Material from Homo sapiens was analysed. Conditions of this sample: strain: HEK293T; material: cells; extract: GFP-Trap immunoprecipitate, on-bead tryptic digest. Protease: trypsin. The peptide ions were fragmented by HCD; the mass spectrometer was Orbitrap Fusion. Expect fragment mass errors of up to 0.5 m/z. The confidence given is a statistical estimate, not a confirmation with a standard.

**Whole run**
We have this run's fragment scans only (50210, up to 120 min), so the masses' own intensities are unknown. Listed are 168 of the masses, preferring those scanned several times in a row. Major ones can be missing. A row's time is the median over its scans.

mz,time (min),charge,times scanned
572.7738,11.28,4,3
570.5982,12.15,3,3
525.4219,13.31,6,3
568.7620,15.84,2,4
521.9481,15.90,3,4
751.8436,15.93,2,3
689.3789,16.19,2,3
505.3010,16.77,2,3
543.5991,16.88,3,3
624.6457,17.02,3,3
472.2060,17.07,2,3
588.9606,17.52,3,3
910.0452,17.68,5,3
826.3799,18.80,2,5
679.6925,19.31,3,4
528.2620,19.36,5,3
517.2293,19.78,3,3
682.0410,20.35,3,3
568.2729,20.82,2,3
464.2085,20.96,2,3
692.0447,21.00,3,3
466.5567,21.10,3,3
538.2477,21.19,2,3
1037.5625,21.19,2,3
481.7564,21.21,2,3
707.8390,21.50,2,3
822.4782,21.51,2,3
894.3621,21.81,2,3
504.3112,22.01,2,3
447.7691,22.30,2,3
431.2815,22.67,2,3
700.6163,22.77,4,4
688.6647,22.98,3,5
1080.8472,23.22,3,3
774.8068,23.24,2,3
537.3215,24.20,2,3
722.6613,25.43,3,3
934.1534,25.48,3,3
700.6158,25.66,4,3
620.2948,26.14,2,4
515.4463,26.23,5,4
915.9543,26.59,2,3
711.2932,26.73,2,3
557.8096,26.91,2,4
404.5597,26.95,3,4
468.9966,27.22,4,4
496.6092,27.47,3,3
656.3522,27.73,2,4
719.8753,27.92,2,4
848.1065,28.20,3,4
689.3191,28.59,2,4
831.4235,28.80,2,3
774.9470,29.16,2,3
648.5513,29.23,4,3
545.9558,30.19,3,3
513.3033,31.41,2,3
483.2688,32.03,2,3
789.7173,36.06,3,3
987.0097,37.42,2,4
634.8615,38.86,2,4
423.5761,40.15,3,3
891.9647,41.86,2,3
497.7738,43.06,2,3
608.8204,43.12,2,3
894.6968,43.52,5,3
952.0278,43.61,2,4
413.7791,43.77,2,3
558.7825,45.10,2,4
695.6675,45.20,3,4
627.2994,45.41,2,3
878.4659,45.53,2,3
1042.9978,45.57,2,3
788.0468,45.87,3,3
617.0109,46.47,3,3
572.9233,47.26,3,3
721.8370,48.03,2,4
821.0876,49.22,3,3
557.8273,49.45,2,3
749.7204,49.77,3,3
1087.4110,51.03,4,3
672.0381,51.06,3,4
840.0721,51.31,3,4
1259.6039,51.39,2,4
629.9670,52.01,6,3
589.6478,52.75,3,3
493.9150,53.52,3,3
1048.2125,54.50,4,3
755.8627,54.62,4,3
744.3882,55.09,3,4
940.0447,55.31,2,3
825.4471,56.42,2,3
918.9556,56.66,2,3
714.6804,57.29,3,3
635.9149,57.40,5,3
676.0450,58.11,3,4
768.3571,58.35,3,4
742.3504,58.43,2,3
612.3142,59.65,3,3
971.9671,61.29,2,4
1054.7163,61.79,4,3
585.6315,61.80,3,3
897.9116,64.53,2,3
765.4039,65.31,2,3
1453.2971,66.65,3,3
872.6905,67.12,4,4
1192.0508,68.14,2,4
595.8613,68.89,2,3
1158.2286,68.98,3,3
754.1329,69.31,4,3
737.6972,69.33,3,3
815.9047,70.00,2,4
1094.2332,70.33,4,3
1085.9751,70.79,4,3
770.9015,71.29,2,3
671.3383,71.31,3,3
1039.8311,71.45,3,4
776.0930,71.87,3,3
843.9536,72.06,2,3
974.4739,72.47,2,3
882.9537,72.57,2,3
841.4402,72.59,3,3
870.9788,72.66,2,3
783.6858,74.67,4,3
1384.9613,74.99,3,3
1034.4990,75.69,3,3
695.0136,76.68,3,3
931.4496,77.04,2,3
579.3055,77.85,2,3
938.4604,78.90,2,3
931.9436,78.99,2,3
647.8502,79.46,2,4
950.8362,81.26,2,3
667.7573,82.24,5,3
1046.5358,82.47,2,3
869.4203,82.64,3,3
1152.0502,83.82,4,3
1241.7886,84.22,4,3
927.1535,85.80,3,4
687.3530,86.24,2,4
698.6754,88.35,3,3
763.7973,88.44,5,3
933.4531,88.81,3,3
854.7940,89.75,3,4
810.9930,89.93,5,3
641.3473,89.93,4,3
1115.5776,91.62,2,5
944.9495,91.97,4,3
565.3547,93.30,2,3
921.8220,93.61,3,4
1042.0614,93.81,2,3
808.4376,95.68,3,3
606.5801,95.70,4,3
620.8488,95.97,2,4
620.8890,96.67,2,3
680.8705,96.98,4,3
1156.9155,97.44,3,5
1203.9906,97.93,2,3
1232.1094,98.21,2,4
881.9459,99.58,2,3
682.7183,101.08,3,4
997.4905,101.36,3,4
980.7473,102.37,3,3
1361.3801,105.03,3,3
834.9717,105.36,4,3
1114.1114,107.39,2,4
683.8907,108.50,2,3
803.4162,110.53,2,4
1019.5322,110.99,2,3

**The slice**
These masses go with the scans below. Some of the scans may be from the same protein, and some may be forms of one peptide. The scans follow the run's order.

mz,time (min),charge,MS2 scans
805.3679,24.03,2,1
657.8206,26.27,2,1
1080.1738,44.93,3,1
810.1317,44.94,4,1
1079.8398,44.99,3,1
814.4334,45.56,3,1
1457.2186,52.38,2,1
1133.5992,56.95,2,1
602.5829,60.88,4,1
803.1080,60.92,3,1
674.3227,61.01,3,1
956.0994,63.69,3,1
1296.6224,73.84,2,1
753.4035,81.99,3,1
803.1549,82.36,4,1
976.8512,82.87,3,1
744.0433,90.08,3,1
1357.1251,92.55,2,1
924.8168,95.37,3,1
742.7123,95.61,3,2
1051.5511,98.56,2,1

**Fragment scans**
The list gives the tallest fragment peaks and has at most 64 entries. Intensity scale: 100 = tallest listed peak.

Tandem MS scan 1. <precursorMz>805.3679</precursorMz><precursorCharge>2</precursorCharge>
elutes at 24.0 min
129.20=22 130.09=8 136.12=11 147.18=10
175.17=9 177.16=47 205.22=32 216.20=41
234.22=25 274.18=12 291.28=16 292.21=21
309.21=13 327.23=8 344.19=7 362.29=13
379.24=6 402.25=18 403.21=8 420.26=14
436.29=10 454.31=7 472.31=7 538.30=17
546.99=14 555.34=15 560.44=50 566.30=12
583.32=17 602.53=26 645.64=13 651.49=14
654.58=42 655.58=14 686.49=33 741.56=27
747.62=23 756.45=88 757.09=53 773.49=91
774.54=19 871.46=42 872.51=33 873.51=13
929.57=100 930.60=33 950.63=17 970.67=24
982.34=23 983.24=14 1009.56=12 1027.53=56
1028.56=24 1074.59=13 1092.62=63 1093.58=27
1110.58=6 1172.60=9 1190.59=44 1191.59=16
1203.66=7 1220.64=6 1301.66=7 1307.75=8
Ranking: {"GFSQYGVSGS[+79.9663]PTKSK": "probable, 90%", "GFSQYGVS[+79.9663]GSPTKSK": "unlikely, 5%"}
Same sequence; the site is what is uncertain.
Source protein: GATOR2 complex protein MIOS (MIOS, Q9NXC5)
Identified fragments under the best match:
929.57 y10-H3PO4
773.49 y8-H3PO4
756.45 p-H3PO4++
1092.62 y11-H3PO4
1027.53 y10
560.44 y5
177.16 a2
1190.59 y11
654.58 y13-H3PO4++
871.46 y8
216.20 y2-H2O
686.49 y7-H3PO4
930.60 y10-H3PO4 13C
205.22 b2
1093.58 y11-H3PO4 13C
234.22 y2
1028.56 y10 13C
970.67 y9
129.20 y1-H2O
292.21 b3
774.54 y8-H3PO4 13C
402.25 b4-H2O
583.32 b5
1191.59 y11 13C
555.34 a5
546.99 y11-H3PO4++
420.26 b4
362.29 y3
274.18 b3-H2O
566.30 b5-NH3
1009.56 y10-H2O
136.12 immonium Y
436.29 y8++
147.18 y1
1172.60 y11-H2O
1307.75 y13-H3PO4
1301.66 y12-NH3
1220.64 y12-H3PO4

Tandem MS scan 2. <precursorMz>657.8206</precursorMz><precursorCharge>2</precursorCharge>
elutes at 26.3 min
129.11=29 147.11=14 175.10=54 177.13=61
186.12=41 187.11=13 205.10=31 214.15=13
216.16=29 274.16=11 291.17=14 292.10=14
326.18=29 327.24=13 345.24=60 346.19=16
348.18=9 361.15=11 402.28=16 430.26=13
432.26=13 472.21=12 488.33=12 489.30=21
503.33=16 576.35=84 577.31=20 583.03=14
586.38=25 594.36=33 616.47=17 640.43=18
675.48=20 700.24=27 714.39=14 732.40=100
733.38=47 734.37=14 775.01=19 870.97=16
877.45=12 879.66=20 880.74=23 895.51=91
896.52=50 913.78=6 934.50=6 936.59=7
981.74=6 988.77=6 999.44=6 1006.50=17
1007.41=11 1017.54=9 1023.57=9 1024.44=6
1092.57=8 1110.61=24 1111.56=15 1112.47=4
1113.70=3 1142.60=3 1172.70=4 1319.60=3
Compared with scan 1, this peptide measures about 295.09 Da lighter. Recurring here: that scan's b2, b3 and y1. Moved by the same mass: scan 1's y8 to 576.35 (y6 here), y9 to 675.48 (y7 here), y10 to 732.40 (y8 here), y11 to 895.51 (y9 here).
Ranking: {"GFSQYGVSGSPTK": "confident, 99%"}
Source protein: GATOR2 complex protein MIOS (MIOS, Q9NXC5)
Identified fragments:
732.40 y8
895.51 y9
576.35 y6
177.13 a2
345.24 y3
896.52 y9 13C
733.38 y8 13C
205.10 b2
129.11 y1-H2O
1110.61 y11
489.30 y5
675.48 y7
577.31 y6 13C
640.43 b6
1006.50 y10-NH3
503.33 y10-H2O++
402.28 b4-H2O
1111.56 y11 13C
292.10 b3
714.39 y8-H2O
147.11 y1
432.26 y4
877.45 y9-H2O
472.21 y5-NH3
1007.41 y10-NH3 13C
274.16 b3-H2O
1023.57 y10
1092.57 y11-H2O
1024.44 y10 13C

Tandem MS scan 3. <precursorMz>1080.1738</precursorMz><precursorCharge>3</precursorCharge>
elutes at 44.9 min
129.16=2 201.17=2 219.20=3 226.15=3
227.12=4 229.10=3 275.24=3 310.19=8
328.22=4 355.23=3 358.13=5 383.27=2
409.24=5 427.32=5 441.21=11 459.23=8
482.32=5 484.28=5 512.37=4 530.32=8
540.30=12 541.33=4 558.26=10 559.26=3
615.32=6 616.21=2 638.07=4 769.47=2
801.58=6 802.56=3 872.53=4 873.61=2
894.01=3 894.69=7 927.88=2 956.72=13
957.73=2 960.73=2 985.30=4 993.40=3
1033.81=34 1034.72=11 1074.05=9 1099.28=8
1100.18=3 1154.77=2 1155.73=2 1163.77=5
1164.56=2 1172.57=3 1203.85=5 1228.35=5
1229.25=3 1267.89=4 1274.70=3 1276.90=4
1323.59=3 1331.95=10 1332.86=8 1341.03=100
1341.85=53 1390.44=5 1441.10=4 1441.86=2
Ranking: {"MPETVPQEEMPGPPLNSESGEEAPTGRDKK as its M+1 isotope": "confident, 98%"}
Source protein: DNA-directed RNA polymerase I subunit RPA34 (POLR1G, O15446)
Identified fragments:
1341.03 y25++
1033.81 y20++
956.72 y18++
540.30 b5-H2O
441.21 b4-H2O
1331.95 y25-H2O++ or y25-NH3++
558.26 b5
1074.05 p-H2O+++
1099.28 y21++
459.23 b4
530.32 a5
801.58 y7
1228.35 y23++
358.13 b3
1163.77 y22++
1390.44 y26++
985.30 y19++
872.53 y8
541.33 b5-H2O 13C
1274.70 y12
559.26 b5 13C
275.24 y2
1172.57 b10
229.10 b2
802.56 y7 13C
873.61 y8 13C
129.16 y1-H2O
201.17 a2

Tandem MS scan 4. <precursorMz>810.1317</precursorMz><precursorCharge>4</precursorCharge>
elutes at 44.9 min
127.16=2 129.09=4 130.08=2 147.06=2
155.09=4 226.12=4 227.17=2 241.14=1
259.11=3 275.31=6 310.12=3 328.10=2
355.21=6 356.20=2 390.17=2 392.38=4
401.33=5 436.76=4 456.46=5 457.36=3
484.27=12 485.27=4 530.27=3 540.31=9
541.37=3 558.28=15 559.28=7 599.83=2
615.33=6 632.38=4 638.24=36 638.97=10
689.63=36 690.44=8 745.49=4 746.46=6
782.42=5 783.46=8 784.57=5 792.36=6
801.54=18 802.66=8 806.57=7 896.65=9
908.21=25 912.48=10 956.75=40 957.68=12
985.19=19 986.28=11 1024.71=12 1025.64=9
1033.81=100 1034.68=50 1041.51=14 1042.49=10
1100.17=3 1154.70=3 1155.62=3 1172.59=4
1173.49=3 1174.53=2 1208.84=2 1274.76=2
Ranking: {"MPETVPQEEMPGPPLNSESGEEAPTGRDKK": "confident, 99%"}
Source protein: DNA-directed RNA polymerase I subunit RPA34 (POLR1G, O15446)
Identified fragments:
1033.81 y20++
956.75 y18++
689.63 y20+++
638.24 y18+++
908.21 y17++
985.19 y19++
801.54 y7
558.28 b5
1041.51 b9
1024.71 y20-H2O++
1042.49 b9 13C
912.48 b8
540.31 b5-H2O
802.66 y7 13C
559.28 b5 13C
275.31 y2
401.33 y7++
1172.59 b10
436.76 y8++
1173.49 b10 13C
541.37 b5-H2O 13C
1274.76 y12

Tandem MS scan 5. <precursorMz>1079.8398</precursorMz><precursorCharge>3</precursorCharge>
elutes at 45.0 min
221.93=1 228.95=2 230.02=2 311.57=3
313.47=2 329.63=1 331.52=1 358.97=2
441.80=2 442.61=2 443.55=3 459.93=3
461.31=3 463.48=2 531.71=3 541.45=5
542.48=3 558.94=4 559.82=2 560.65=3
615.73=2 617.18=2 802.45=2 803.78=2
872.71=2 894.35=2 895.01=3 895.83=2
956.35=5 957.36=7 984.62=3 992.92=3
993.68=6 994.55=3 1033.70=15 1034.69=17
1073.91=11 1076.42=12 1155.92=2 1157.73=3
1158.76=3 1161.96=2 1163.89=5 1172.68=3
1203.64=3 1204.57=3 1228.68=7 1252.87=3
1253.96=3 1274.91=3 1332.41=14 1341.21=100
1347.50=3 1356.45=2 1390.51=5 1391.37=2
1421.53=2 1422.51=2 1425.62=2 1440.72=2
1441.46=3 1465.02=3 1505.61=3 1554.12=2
The same neutral mass as scan 4, in a different charge state and at about the same time. Recurring here: scan 4's b10, y18++ and y20++.
Ranking: {"MPETVPQEEMPGPPLNSESGEEAPTGRDKK": "probable, 90%"}
Source protein: DNA-directed RNA polymerase I subunit RPA34 (POLR1G, O15446)
Identified fragments:
1033.70 y20++
1332.41 y25-NH3++
1073.91 p-H2O+++
1163.89 y22++
1390.51 y26++
956.35 y18++
1172.68 b10
1440.72 y27++

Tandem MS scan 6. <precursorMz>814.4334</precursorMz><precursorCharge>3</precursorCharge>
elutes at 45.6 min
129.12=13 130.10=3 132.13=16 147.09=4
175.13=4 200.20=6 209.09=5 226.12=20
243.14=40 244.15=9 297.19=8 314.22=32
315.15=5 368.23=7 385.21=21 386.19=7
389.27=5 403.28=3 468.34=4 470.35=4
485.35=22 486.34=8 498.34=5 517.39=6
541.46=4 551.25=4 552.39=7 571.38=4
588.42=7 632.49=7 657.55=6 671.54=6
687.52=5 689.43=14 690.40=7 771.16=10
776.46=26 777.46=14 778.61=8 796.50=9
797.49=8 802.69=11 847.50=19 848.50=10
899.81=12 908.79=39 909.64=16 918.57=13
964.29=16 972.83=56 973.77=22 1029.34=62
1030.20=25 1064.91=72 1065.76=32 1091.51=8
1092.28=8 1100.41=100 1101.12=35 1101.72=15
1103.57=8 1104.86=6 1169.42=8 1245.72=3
Ranking: {"NQAAIQGRPPYAASAEEVAKELK": "confident, 99%"}
Source protein: Constitutive coactivator of PPAR-gamma-like protein 1 (FAM120A, Q9NZB2)
Identified fragments:
1100.41 y21++
1064.91 y20++
1029.34 y19++
972.83 y18++
243.14 b2
908.79 y17++
314.22 b3
776.46 y22+++
385.21 b4
226.12 b2-NH3
129.12 y1-H2O
918.57 b9-H2O or b18-H2O++
1103.57 y10
297.19 b3-NH3
368.23 b4-NH3
588.42 y5
386.19 b4 13C
552.39 y10++
517.39 y4
687.52 y6
389.27 y3
498.34 b5
571.38 y5-NH3
147.09 y1
1245.72 y12

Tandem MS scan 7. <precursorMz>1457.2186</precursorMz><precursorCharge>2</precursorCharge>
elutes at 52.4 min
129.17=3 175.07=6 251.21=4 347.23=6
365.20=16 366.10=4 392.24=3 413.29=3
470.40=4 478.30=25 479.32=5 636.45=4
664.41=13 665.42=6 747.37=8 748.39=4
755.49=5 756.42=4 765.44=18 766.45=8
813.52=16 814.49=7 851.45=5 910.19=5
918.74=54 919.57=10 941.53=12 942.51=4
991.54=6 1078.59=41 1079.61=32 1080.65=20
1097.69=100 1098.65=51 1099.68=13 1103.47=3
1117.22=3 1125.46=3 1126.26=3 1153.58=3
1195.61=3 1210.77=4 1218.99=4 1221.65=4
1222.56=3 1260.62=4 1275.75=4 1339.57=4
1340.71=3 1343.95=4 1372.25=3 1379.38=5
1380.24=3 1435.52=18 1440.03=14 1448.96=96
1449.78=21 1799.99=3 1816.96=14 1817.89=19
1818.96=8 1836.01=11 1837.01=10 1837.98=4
Ranking: {"NIHLWTPTDGGSWHVDQRPFVGHTR": "confident, 99%"}
Source protein: Glutamate-rich WD repeat-containing protein 1 (GRWD1, Q9BQ67)
Identified fragments:
1097.69 y9
918.74 y16++
1098.65 y9 13C
1078.59 b9
1079.61 b9 13C
478.30 b4
1817.89 y16-H2O
765.44 b6
365.20 b3
813.52 y7
1816.96 b16
664.41 b5
1836.01 y16
1837.01 y16 13C
766.45 b6 13C
747.37 b6-H2O
814.49 y7 13C
175.07 y1
665.42 b5 13C
347.23 b3-H2O
851.45 b15++
479.32 b4 13C
636.45 a5
366.10 b3 13C
1343.95 y23++
470.40 y4
1195.61 y10-NH3
413.29 y3
1799.99 b16-NH3

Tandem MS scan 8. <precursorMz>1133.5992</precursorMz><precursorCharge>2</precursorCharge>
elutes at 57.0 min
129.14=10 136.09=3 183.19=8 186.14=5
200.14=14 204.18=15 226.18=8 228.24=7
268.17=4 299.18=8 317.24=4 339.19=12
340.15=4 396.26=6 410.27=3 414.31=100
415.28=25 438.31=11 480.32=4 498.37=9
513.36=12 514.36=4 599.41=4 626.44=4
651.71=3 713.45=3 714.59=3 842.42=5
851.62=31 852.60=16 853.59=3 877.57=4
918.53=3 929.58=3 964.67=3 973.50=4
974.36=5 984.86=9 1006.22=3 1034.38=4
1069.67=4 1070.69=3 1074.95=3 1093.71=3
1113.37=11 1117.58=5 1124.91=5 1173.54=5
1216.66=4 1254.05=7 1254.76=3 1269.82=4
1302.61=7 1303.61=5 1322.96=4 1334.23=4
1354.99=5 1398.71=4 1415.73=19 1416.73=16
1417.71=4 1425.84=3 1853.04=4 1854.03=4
Ranking: {"AQVKATNESEDEIPQLVPIGK": "confident, 99%"}
Source protein: Ribosomal L1 domain-containing protein 1 (RSL1D1, O76021)
Identified fragments:
414.31 y4
851.62 y8
415.28 y4 13C
1415.73 b13
1416.73 b13 13C
852.60 y8 13C
204.18 y2
200.14 b2
513.36 y5
129.14 y1-H2O
498.37 b5
984.86 y18++
299.18 b3
183.19 b2-NH3
1302.61 b12
396.26 y4-H2O
186.14 y2-H2O
1173.54 b11
842.42 b8
1303.61 b12 13C
1853.04 b17
1398.71 b13-NH3
599.41 b6
626.44 y6
514.36 y5 13C
1854.03 b17 13C
317.24 y3
480.32 b5-H2O
410.27 b4-NH3
929.58 b9
1093.71 y10
713.45 b7
964.67 y9

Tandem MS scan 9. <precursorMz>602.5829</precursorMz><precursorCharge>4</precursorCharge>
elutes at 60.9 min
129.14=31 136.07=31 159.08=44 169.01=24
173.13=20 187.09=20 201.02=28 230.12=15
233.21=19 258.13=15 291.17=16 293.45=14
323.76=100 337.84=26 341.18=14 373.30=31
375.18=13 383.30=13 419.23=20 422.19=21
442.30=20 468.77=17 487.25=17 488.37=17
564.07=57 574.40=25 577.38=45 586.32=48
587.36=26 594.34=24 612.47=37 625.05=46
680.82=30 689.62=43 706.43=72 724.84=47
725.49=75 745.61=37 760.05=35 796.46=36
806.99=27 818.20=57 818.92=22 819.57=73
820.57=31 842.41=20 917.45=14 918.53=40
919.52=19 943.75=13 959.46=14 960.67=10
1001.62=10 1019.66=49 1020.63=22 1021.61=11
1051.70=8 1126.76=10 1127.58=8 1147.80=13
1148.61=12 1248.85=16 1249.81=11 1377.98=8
Ranking: {"YKDGIPVSVAETQTVISSIKGSK": "confident, 99%"}
Source protein: Zinc finger protein 106 (ZNF106, Q9H2Y7)
Identified fragments:
819.57 y8
706.43 y7
818.20 y16++
1019.66 y10
724.84 y14++
625.05 y12++
577.38 b5
689.62 y13++
918.53 y9
745.61 b14++
129.14 y1-H2O
136.07 immonium Y
820.57 y8 13C
337.84 b6++
574.40 y11++
1020.63 y10 13C
419.23 y4
842.41 b8-H2O or b16-H2O++
919.52 y9 13C
291.17 y3
1248.85 y12
959.46 b9
383.30 y11+++
1147.80 y11
1249.81 y12 13C

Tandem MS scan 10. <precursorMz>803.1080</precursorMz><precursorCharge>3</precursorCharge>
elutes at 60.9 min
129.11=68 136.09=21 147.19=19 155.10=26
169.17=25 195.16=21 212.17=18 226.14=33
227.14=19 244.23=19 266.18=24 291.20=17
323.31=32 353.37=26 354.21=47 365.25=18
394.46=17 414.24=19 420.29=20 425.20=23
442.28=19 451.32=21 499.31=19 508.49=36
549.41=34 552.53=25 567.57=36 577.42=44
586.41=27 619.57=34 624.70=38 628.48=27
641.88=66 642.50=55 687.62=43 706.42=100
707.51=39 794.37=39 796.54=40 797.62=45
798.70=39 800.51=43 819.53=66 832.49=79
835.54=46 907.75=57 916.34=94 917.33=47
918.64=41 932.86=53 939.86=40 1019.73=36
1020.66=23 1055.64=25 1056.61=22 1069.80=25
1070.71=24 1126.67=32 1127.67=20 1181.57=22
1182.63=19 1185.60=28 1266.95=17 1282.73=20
The same neutral mass as scan 9, in a different charge state and at about the same time. The peaks in common include that scan's b5, y3, y7, y8, y9, y10 and y12++.
Ranking: {"YKDGIPVSVAETQTVISSIKGSK": "probable, 90%"}
Source protein: Zinc finger protein 106 (ZNF106, Q9H2Y7)
Identified fragments:
706.42 y7
916.34 y18++
129.11 y1-H2O
819.53 y8
577.42 b5
918.64 y9
707.51 y7 13C
624.70 y12++
1019.73 y10
619.57 y6
1020.66 y10 13C
136.09 immonium Y
147.19 y1
291.20 y3

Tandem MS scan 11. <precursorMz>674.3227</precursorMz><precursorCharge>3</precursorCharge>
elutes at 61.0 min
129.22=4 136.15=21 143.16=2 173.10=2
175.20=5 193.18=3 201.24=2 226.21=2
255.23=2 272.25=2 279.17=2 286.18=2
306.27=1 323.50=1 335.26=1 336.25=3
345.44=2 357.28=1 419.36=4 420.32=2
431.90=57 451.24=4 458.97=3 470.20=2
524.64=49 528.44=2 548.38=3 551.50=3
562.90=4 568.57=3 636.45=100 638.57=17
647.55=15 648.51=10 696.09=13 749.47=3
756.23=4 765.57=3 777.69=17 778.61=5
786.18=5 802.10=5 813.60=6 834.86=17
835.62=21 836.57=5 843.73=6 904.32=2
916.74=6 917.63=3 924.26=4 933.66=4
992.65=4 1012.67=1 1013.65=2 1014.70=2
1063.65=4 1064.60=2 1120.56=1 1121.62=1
Ranking: {"DGYDYDGYRLRVEFPR": "confident, 99%"}
Source protein: Serine/arginine-rich splicing factor 1 (SRSF1, Q07955)
Identified fragments:
636.45 y15+++
431.90 y10+++
524.64 y12+++
136.15 immonium Y
834.86 y13-H2O++ or y13-NH3++
647.55 y5
843.73 y13++
916.74 y7
175.20 y1
802.10 b13++
924.26 b15++
451.24 b4
419.36 y3
336.25 b3
548.38 y4
917.63 y7 13C
173.10 b2

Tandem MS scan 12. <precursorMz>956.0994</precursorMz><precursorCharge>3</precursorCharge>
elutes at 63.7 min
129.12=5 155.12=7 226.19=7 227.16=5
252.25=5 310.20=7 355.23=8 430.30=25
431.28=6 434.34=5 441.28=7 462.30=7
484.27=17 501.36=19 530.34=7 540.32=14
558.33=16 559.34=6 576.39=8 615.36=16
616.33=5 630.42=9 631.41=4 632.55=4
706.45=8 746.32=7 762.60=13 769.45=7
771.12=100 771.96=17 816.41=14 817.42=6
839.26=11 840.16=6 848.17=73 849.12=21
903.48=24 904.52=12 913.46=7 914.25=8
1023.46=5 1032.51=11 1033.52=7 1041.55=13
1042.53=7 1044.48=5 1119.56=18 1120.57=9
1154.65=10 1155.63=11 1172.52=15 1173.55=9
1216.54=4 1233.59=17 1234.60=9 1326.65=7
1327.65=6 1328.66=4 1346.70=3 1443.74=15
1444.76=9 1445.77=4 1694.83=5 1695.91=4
Against scan 5, this peptide measures about 371.22 Da lighter. The peaks in common include scan 5's b10. Moved by the same mass, divided by the ion's charge: scan 5's y18++ to 771.12 (y15++ here), y20++ to 848.17 (y17++ here).
Ranking: {"MPETVPQEEMPGPPLNSESGEEAPTGR": "confident, 99%"}
Source protein: DNA-directed RNA polymerase I subunit RPA34 (POLR1G, O15446)
Identified fragments:
771.12 y15++
848.17 y17++
430.30 y4
903.48 y9
501.36 y5
1119.56 y11
1233.59 y12
484.27 y5-NH3
558.33 b5
1443.74 y14
1172.52 b10
816.41 y8
540.32 b5-H2O
1041.55 b9
904.52 y9 13C
1032.51 y10
1234.60 y12 13C
1444.76 y14 13C
630.42 y6
1173.55 b10 13C
1120.57 y11 13C
1326.65 b12
441.28 b4-H2O
530.34 a5
913.46 y18++
559.34 b5 13C
1327.65 b12 13C
1023.46 b9-H2O
1694.83 y17
1695.91 y17 13C
1216.54 y12-NH3
631.41 y6 13C
1346.70 y13

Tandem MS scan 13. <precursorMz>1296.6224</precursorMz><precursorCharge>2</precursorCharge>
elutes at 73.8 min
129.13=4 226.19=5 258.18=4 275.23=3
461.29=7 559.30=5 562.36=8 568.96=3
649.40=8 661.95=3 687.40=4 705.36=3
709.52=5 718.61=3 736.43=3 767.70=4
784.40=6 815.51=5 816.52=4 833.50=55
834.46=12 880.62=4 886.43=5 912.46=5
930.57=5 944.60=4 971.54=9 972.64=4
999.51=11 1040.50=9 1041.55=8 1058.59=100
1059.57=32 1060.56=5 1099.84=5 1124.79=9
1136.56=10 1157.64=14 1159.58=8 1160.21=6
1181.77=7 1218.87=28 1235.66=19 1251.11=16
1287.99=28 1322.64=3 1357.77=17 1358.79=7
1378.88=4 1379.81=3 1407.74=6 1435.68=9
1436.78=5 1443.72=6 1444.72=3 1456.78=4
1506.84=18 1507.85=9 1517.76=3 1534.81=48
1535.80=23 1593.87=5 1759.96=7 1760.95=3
Ranking: unknown

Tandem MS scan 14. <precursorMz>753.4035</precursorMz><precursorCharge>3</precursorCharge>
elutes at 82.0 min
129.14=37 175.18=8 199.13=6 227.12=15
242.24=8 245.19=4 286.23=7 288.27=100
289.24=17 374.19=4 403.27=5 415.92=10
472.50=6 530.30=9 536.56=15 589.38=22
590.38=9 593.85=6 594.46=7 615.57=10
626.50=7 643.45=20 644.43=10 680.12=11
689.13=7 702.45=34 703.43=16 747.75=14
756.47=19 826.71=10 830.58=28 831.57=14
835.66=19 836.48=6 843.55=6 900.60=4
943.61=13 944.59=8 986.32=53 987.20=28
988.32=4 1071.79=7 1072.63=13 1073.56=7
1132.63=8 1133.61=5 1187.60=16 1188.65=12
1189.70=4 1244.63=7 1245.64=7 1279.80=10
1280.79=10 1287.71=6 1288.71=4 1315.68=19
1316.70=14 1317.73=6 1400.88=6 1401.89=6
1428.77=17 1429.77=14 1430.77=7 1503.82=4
Ranking: {"REPFLLSGGDDGALKIWDLR": "confident, 99%"}
Source protein: Glutamate-rich WD repeat-containing protein 1 (GRWD1, Q9BQ67)
Identified fragments:
288.27 y2
986.32 b18++
129.14 a1
702.45 y5
830.58 y6
589.38 y4
643.45 b5
835.66 b16++
1315.68 b13
756.47 b6
1428.77 b14
1187.60 b11
703.43 y5 13C
536.56 y9++
747.75 p-H2O+++
1429.77 b14 13C
1316.70 b13 13C
831.57 y6 13C
1072.63 b10
943.61 y7
1188.65 b11 13C
680.12 y12++
415.92 y6++
644.43 b5 13C
826.71 b16-H2O++
530.30 b4
590.38 y4 13C
944.59 y7 13C
175.18 y1
1244.63 b12
1073.56 b10 13C
1071.79 y9
286.23 b2
1245.64 b12 13C
593.85 y10++
843.55 b7
403.27 y3
900.60 b8

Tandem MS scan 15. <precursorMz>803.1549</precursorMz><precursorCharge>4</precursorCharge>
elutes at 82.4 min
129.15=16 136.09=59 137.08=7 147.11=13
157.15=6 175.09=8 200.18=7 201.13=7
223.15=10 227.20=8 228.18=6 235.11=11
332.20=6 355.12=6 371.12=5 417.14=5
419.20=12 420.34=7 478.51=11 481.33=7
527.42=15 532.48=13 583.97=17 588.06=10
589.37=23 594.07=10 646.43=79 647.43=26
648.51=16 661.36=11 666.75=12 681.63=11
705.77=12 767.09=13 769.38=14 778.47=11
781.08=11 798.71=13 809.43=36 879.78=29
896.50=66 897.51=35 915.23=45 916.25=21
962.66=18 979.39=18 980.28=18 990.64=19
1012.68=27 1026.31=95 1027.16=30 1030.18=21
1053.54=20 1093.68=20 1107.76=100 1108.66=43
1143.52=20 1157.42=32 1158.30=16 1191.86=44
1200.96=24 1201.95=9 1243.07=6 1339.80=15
Ranking: {"VYRIEGDETSTEAATRLSAYVSYGGLLMR as its M+1 isotope": "confident, 99%"}
Source protein: DNA-directed RNA polymerases I, II, and III subunit RPABC3 (POLR2H, P52434)
Identified fragments:
1107.76 b20++
1026.31 b19++
646.43 y6
896.50 y8
136.09 immonium Y
915.23 y17++
1191.86 b22-H2O++
809.43 y7
897.51 y8 13C
1157.42 b21++
879.78 y16++
647.43 y6 13C
1200.96 b22++
589.37 y5
1030.18 y19++
990.64 b18++
979.39 y18++
798.71 p-H2O++++
419.20 y3 or b3
661.36 b5
235.11 a2
594.07 b16+++
175.09 y1
157.15 y1-H2O
417.14 b7++

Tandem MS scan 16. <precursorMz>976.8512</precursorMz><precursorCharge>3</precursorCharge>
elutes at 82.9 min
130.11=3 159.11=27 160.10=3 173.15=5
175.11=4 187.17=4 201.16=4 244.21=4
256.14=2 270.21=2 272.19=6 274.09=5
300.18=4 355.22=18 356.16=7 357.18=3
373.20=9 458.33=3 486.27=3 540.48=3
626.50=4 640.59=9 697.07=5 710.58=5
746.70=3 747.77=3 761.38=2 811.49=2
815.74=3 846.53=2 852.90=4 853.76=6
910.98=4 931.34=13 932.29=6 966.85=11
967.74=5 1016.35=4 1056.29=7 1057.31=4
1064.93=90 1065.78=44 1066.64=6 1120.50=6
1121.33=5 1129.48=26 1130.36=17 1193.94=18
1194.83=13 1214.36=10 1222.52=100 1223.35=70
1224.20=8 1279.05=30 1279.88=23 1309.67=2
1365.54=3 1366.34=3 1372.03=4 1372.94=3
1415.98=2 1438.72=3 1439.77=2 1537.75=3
Ranking: {"VSWLGEEPVAGVWSEKGQVEVFALRR": "probable, 90%"}
Source protein: Glutamate-rich WD repeat-containing protein 1 (GRWD1, Q9BQ67)
Identified fragments:
1222.52 y22++
1064.93 y19++
1279.05 y23++
159.11 immonium W
1129.48 y20++
1193.94 y21++
355.22 b3-H2O
931.34 y16++
966.85 y17++
373.20 b3
187.17 b2
1016.35 y18++
175.11 y1
1372.03 y24++
486.27 b4
761.38 y6

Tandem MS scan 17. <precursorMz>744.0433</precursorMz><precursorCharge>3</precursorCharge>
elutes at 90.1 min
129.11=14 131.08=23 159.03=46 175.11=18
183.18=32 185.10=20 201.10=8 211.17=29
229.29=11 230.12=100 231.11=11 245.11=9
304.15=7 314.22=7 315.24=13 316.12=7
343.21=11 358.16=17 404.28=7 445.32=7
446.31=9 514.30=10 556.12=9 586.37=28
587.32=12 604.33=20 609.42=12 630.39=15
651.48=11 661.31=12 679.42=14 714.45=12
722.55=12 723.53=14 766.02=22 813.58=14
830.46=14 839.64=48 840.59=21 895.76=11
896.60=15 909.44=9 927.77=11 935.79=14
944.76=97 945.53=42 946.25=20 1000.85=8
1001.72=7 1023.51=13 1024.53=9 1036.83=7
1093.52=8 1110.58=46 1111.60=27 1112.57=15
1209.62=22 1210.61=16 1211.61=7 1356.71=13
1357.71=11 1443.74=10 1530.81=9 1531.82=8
Ranking: {"SAALPIFSSFVSNW[+3.9949]DEATKR": "likely, 70%", "none of these": "unlikely, 30%"}
Source protein: Ribosomal L1 domain-containing protein 1 (RSL1D1, O76021), if the peptide is right
Identified fragments:
230.12 b3
944.76 y16++
839.64 y14++
159.03 b2
1110.58 y9
586.37 y5-H2O
1111.60 y9 13C
131.08 a2
1209.62 y10
766.02 y13++
604.33 y5
175.11 y1
1210.61 y10 13C
830.46 y14-H2O++
315.24 a4
1356.71 y11
1023.51 y8
722.55 y12++
661.31 b13++
1357.71 y11 13C
343.21 b4
895.76 y15++
1443.74 y12
909.44 y7
1024.53 y8 13C
1530.81 y13
1531.82 y13 13C
1000.85 y17++
1093.52 y9-NH3
1036.83 y18++
404.28 y3

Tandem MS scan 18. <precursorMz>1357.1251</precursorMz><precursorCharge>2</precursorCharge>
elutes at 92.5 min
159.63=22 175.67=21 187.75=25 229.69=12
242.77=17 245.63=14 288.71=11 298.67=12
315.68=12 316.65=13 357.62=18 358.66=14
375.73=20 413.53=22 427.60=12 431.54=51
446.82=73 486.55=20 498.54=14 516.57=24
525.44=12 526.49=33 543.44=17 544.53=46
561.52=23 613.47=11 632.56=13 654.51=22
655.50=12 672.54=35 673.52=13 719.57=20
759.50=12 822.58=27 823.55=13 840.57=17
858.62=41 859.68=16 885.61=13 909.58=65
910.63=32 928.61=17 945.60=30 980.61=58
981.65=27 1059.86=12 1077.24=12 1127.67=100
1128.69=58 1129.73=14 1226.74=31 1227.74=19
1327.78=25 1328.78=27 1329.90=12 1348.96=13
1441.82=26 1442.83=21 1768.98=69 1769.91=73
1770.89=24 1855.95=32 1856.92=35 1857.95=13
Ranking: {"SVEDLQWSPTENTVFASCSADASIR": "confident, 99%"}
Source protein: Glutamate-rich WD repeat-containing protein 1 (GRWD1, Q9BQ67)
Identified fragments:
1127.67 y11
1769.91 y17 13C
1768.98 y17
909.58 y9
1128.69 y11 13C
980.61 y10
544.53 b5
858.62 b7
1856.92 y18 13C
672.54 b6
526.49 b5-H2O
1855.95 y18
910.63 y9 13C
1226.74 y12
945.60 b8
822.58 y8
981.65 y10 13C
1441.82 y14
1327.78 y13
561.52 y5
654.51 b6-H2O
1442.83 y14 13C
719.57 y7
1227.74 y12 13C
840.57 b7-H2O
928.61 b8-NH3
543.44 y5-H2O
859.68 b7 13C
823.55 y8 13C
632.56 y6
673.52 b6 13C

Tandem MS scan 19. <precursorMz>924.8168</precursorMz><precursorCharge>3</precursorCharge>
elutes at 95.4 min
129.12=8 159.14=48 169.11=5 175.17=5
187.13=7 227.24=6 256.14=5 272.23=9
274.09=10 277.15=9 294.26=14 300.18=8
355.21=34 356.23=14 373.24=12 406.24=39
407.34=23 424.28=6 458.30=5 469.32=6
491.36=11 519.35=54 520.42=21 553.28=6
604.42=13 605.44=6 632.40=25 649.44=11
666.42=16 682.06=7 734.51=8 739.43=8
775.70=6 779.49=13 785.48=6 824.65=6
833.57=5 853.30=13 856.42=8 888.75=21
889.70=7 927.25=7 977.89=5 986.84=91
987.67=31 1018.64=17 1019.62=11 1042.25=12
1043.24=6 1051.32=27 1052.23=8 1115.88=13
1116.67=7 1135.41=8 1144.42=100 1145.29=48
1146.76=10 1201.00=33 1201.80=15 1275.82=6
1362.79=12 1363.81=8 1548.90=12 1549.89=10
Against scan 16, this peptide measures about 156.10 Da lighter. Recurring here: that scan's b2, b3 and y1. Shifted by that mass, divided by the ion's charge: that scan's y16++ to 853.30 (y15++ here), y17++ to 888.75 (y16++ here), y19++ to 986.84 (y18++ here), y20++ to 1051.32 (y19++ here), y21++ to 1115.88 (y20++ here).
Ranking: {"VSWLGEEPVAGVWSEKGQVEVFALR": "confident, 99%"}
Source protein: Glutamate-rich WD repeat-containing protein 1 (GRWD1, Q9BQ67)
Identified fragments:
1144.42 y21++
986.84 y18++
159.14 immonium W
355.21 b3-H2O
1201.00 y22++
1051.32 y19++
888.75 y16++
1018.64 y9
853.30 y15++
1115.88 y20++
1042.25 y19-H2O++
1548.90 y13
373.24 b3
1362.79 y12
1019.62 y9 13C
1146.76 y10
1549.89 y13 13C
272.23 b5++
734.51 y6
1363.81 y12 13C
187.13 b2
682.06 y12++
1275.82 y11
824.65 y14++
175.17 y1
833.57 y7
458.30 a4
169.11 b2-H2O

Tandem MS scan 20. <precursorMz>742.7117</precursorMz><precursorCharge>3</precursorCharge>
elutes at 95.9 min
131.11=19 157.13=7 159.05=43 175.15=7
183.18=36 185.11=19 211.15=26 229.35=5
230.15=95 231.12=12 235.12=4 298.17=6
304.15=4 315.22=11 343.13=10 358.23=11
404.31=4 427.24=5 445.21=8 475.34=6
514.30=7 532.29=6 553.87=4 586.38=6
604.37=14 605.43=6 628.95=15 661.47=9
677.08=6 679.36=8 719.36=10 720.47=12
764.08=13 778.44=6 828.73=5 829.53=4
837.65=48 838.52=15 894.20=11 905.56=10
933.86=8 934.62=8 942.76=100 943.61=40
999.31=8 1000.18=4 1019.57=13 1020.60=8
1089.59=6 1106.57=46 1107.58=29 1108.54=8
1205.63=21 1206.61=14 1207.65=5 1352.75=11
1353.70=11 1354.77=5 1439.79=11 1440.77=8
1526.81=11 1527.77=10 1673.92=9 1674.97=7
Ranking: {"SAALPIFSSFVSNWDEATKR": "confident, 99%"}
Source protein: Ribosomal L1 domain-containing protein 1 (RSL1D1, O76021)
Identified fragments:
942.76 y16++
230.15 b3
837.65 y14++
1106.57 y9
1107.58 y9 13C
1205.63 y10
131.11 a2
628.95 y16+++
604.37 y5
1206.61 y10 13C
764.08 y13++
1019.57 y8
720.47 y12++
1439.79 y12
894.20 y15++
1352.75 y11
1353.70 y11 13C
315.22 a4
1526.81 y13
719.36 y6
905.56 y7
1527.77 y13 13C
343.13 b4
661.47 b13++
1673.92 y14
1440.77 y12 13C
1020.60 y8 13C
999.31 y17++
175.15 y1
1674.97 y14 13C
157.13 y1-H2O
475.34 y4
586.38 y5-H2O
605.43 y5 13C
1089.59 y9-NH3
677.08 y11++
404.31 y3
553.87 y9++

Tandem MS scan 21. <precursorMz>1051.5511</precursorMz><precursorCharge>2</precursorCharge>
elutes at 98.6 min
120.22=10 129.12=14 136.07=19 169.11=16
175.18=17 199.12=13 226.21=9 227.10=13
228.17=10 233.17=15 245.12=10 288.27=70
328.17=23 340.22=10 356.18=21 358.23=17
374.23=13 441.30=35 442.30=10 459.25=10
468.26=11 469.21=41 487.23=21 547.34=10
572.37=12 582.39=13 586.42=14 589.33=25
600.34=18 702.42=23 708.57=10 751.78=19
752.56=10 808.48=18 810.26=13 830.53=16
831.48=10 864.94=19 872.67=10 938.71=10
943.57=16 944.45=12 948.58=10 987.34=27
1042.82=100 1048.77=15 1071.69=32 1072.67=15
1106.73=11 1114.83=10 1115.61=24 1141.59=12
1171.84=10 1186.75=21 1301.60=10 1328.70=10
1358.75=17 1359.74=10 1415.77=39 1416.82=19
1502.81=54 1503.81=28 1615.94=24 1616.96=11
Against scan 14, this peptide measures about 156.10 Da lighter. Recurring here: that scan's y1, y2, y4, y5, y6, y7 and y9. Moved by the same mass: that scan's b4 to 374.23 (b3 here), b5 to 487.23 (b4 here), b6 to 600.34 (b5 here).
Ranking: {"EPFLLSGGDDGALKIWDLR": "confident, 99%"}
Source protein: Glutamate-rich WD repeat-containing protein 1 (GRWD1, Q9BQ67)
Identified fragments:
1042.82 p-H2O++
288.27 y2
1502.81 y14
469.21 b4-H2O
1415.77 y13
1071.69 y9
1503.81 y14 13C
987.34 y18++
589.33 y4
1615.94 y15
702.42 y5
1186.75 y10
487.23 b4
356.18 b3-H2O
1416.82 y13 13C
864.94 y16++
600.34 b5
808.48 y15++
1358.75 y12
175.18 y1
943.57 y7
830.53 y6
1072.67 y9 13C
374.23 b3
227.10 b2
582.39 b5-H2O
199.12 a2
944.45 y7 13C
1141.59 b12-H2O
572.37 a5 or y4-NH3
1616.96 y15 13C
120.22 immonium F
708.57 y13++
938.71 y17++
1359.74 y12 13C
831.48 y6 13C
459.25 a4
1301.60 y11

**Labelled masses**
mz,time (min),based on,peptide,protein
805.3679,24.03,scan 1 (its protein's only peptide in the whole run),GFSQYGVSGS[+79.9663]PTKSK (site uncertain),MIOS (rests on one peptide)
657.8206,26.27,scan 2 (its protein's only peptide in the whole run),GFSQYGVSGSPTK,MIOS (rests on one peptide)
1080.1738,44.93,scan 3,MPETVPQEEMPGPPLNSESGEEAPTGRDKK as its M+1 isotope,POLR1G
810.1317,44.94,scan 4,MPETVPQEEMPGPPLNSESGEEAPTGRDKK,POLR1G
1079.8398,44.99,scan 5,MPETVPQEEMPGPPLNSESGEEAPTGRDKK,POLR1G
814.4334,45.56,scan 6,NQAAIQGRPPYAASAEEVAKELK,FAM120A
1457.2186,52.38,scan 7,NIHLWTPTDGGSWHVDQRPFVGHTR,GRWD1
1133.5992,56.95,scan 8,AQVKATNESEDEIPQLVPIGK,RSL1D1
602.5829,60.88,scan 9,YKDGIPVSVAETQTVISSIKGSK,ZNF106
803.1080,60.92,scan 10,YKDGIPVSVAETQTVISSIKGSK,ZNF106
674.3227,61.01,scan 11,DGYDYDGYRLRVEFPR,SRSF1
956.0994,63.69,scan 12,MPETVPQEEMPGPPLNSESGEEAPTGR,POLR1G
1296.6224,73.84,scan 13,unassigned,-
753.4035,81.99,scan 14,REPFLLSGGDDGALKIWDLR,GRWD1
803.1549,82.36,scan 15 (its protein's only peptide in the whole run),VYRIEGDETSTEAATRLSAYVSYGGLLMR as its M+1 isotope,POLR2H (rests on one peptide)
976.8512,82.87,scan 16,VSWLGEEPVAGVWSEKGQVEVFALRR,GRWD1
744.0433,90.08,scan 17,SAALPIFSSFVSNW[+3.9949]DEATKR (uncertain),"RSL1D1, if the peptide is right"
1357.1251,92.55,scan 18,SVEDLQWSPTENTVFASCSADASIR,GRWD1
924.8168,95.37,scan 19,VSWLGEEPVAGVWSEKGQVEVFALR,GRWD1
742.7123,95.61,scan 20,SAALPIFSSFVSNWDEATKR,RSL1D1
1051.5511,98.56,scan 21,EPFLLSGGDDGALKIWDLR,GRWD1

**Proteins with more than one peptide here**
- Scans 1 and 2: 2 peptides of GATOR2 complex protein MIOS (MIOS, Q9NXC5). These scans cover residues 757-771 of its 875 residues.
- Scans 3, 4, 5 and 12: 2 peptides of DNA-directed RNA polymerase I subunit RPA34 (POLR1G, O15446). These scans cover residues 472-501 of its 510 residues.
- Scans 7, 14, 16, 18, 19 and 21: 6 peptides of Glutamate-rich WD repeat-containing protein 1 (GRWD1, Q9BQ67). These scans cover residues 157-182, 238-287 and 319-338 of its 446 residues.
- Scans 8 and 20: 2 peptides of Ribosomal L1 domain-containing protein 1 (RSL1D1, O76021). These scans cover residues 258-277 and 353-373 of its 490 residues. Scan 17 may belong here too.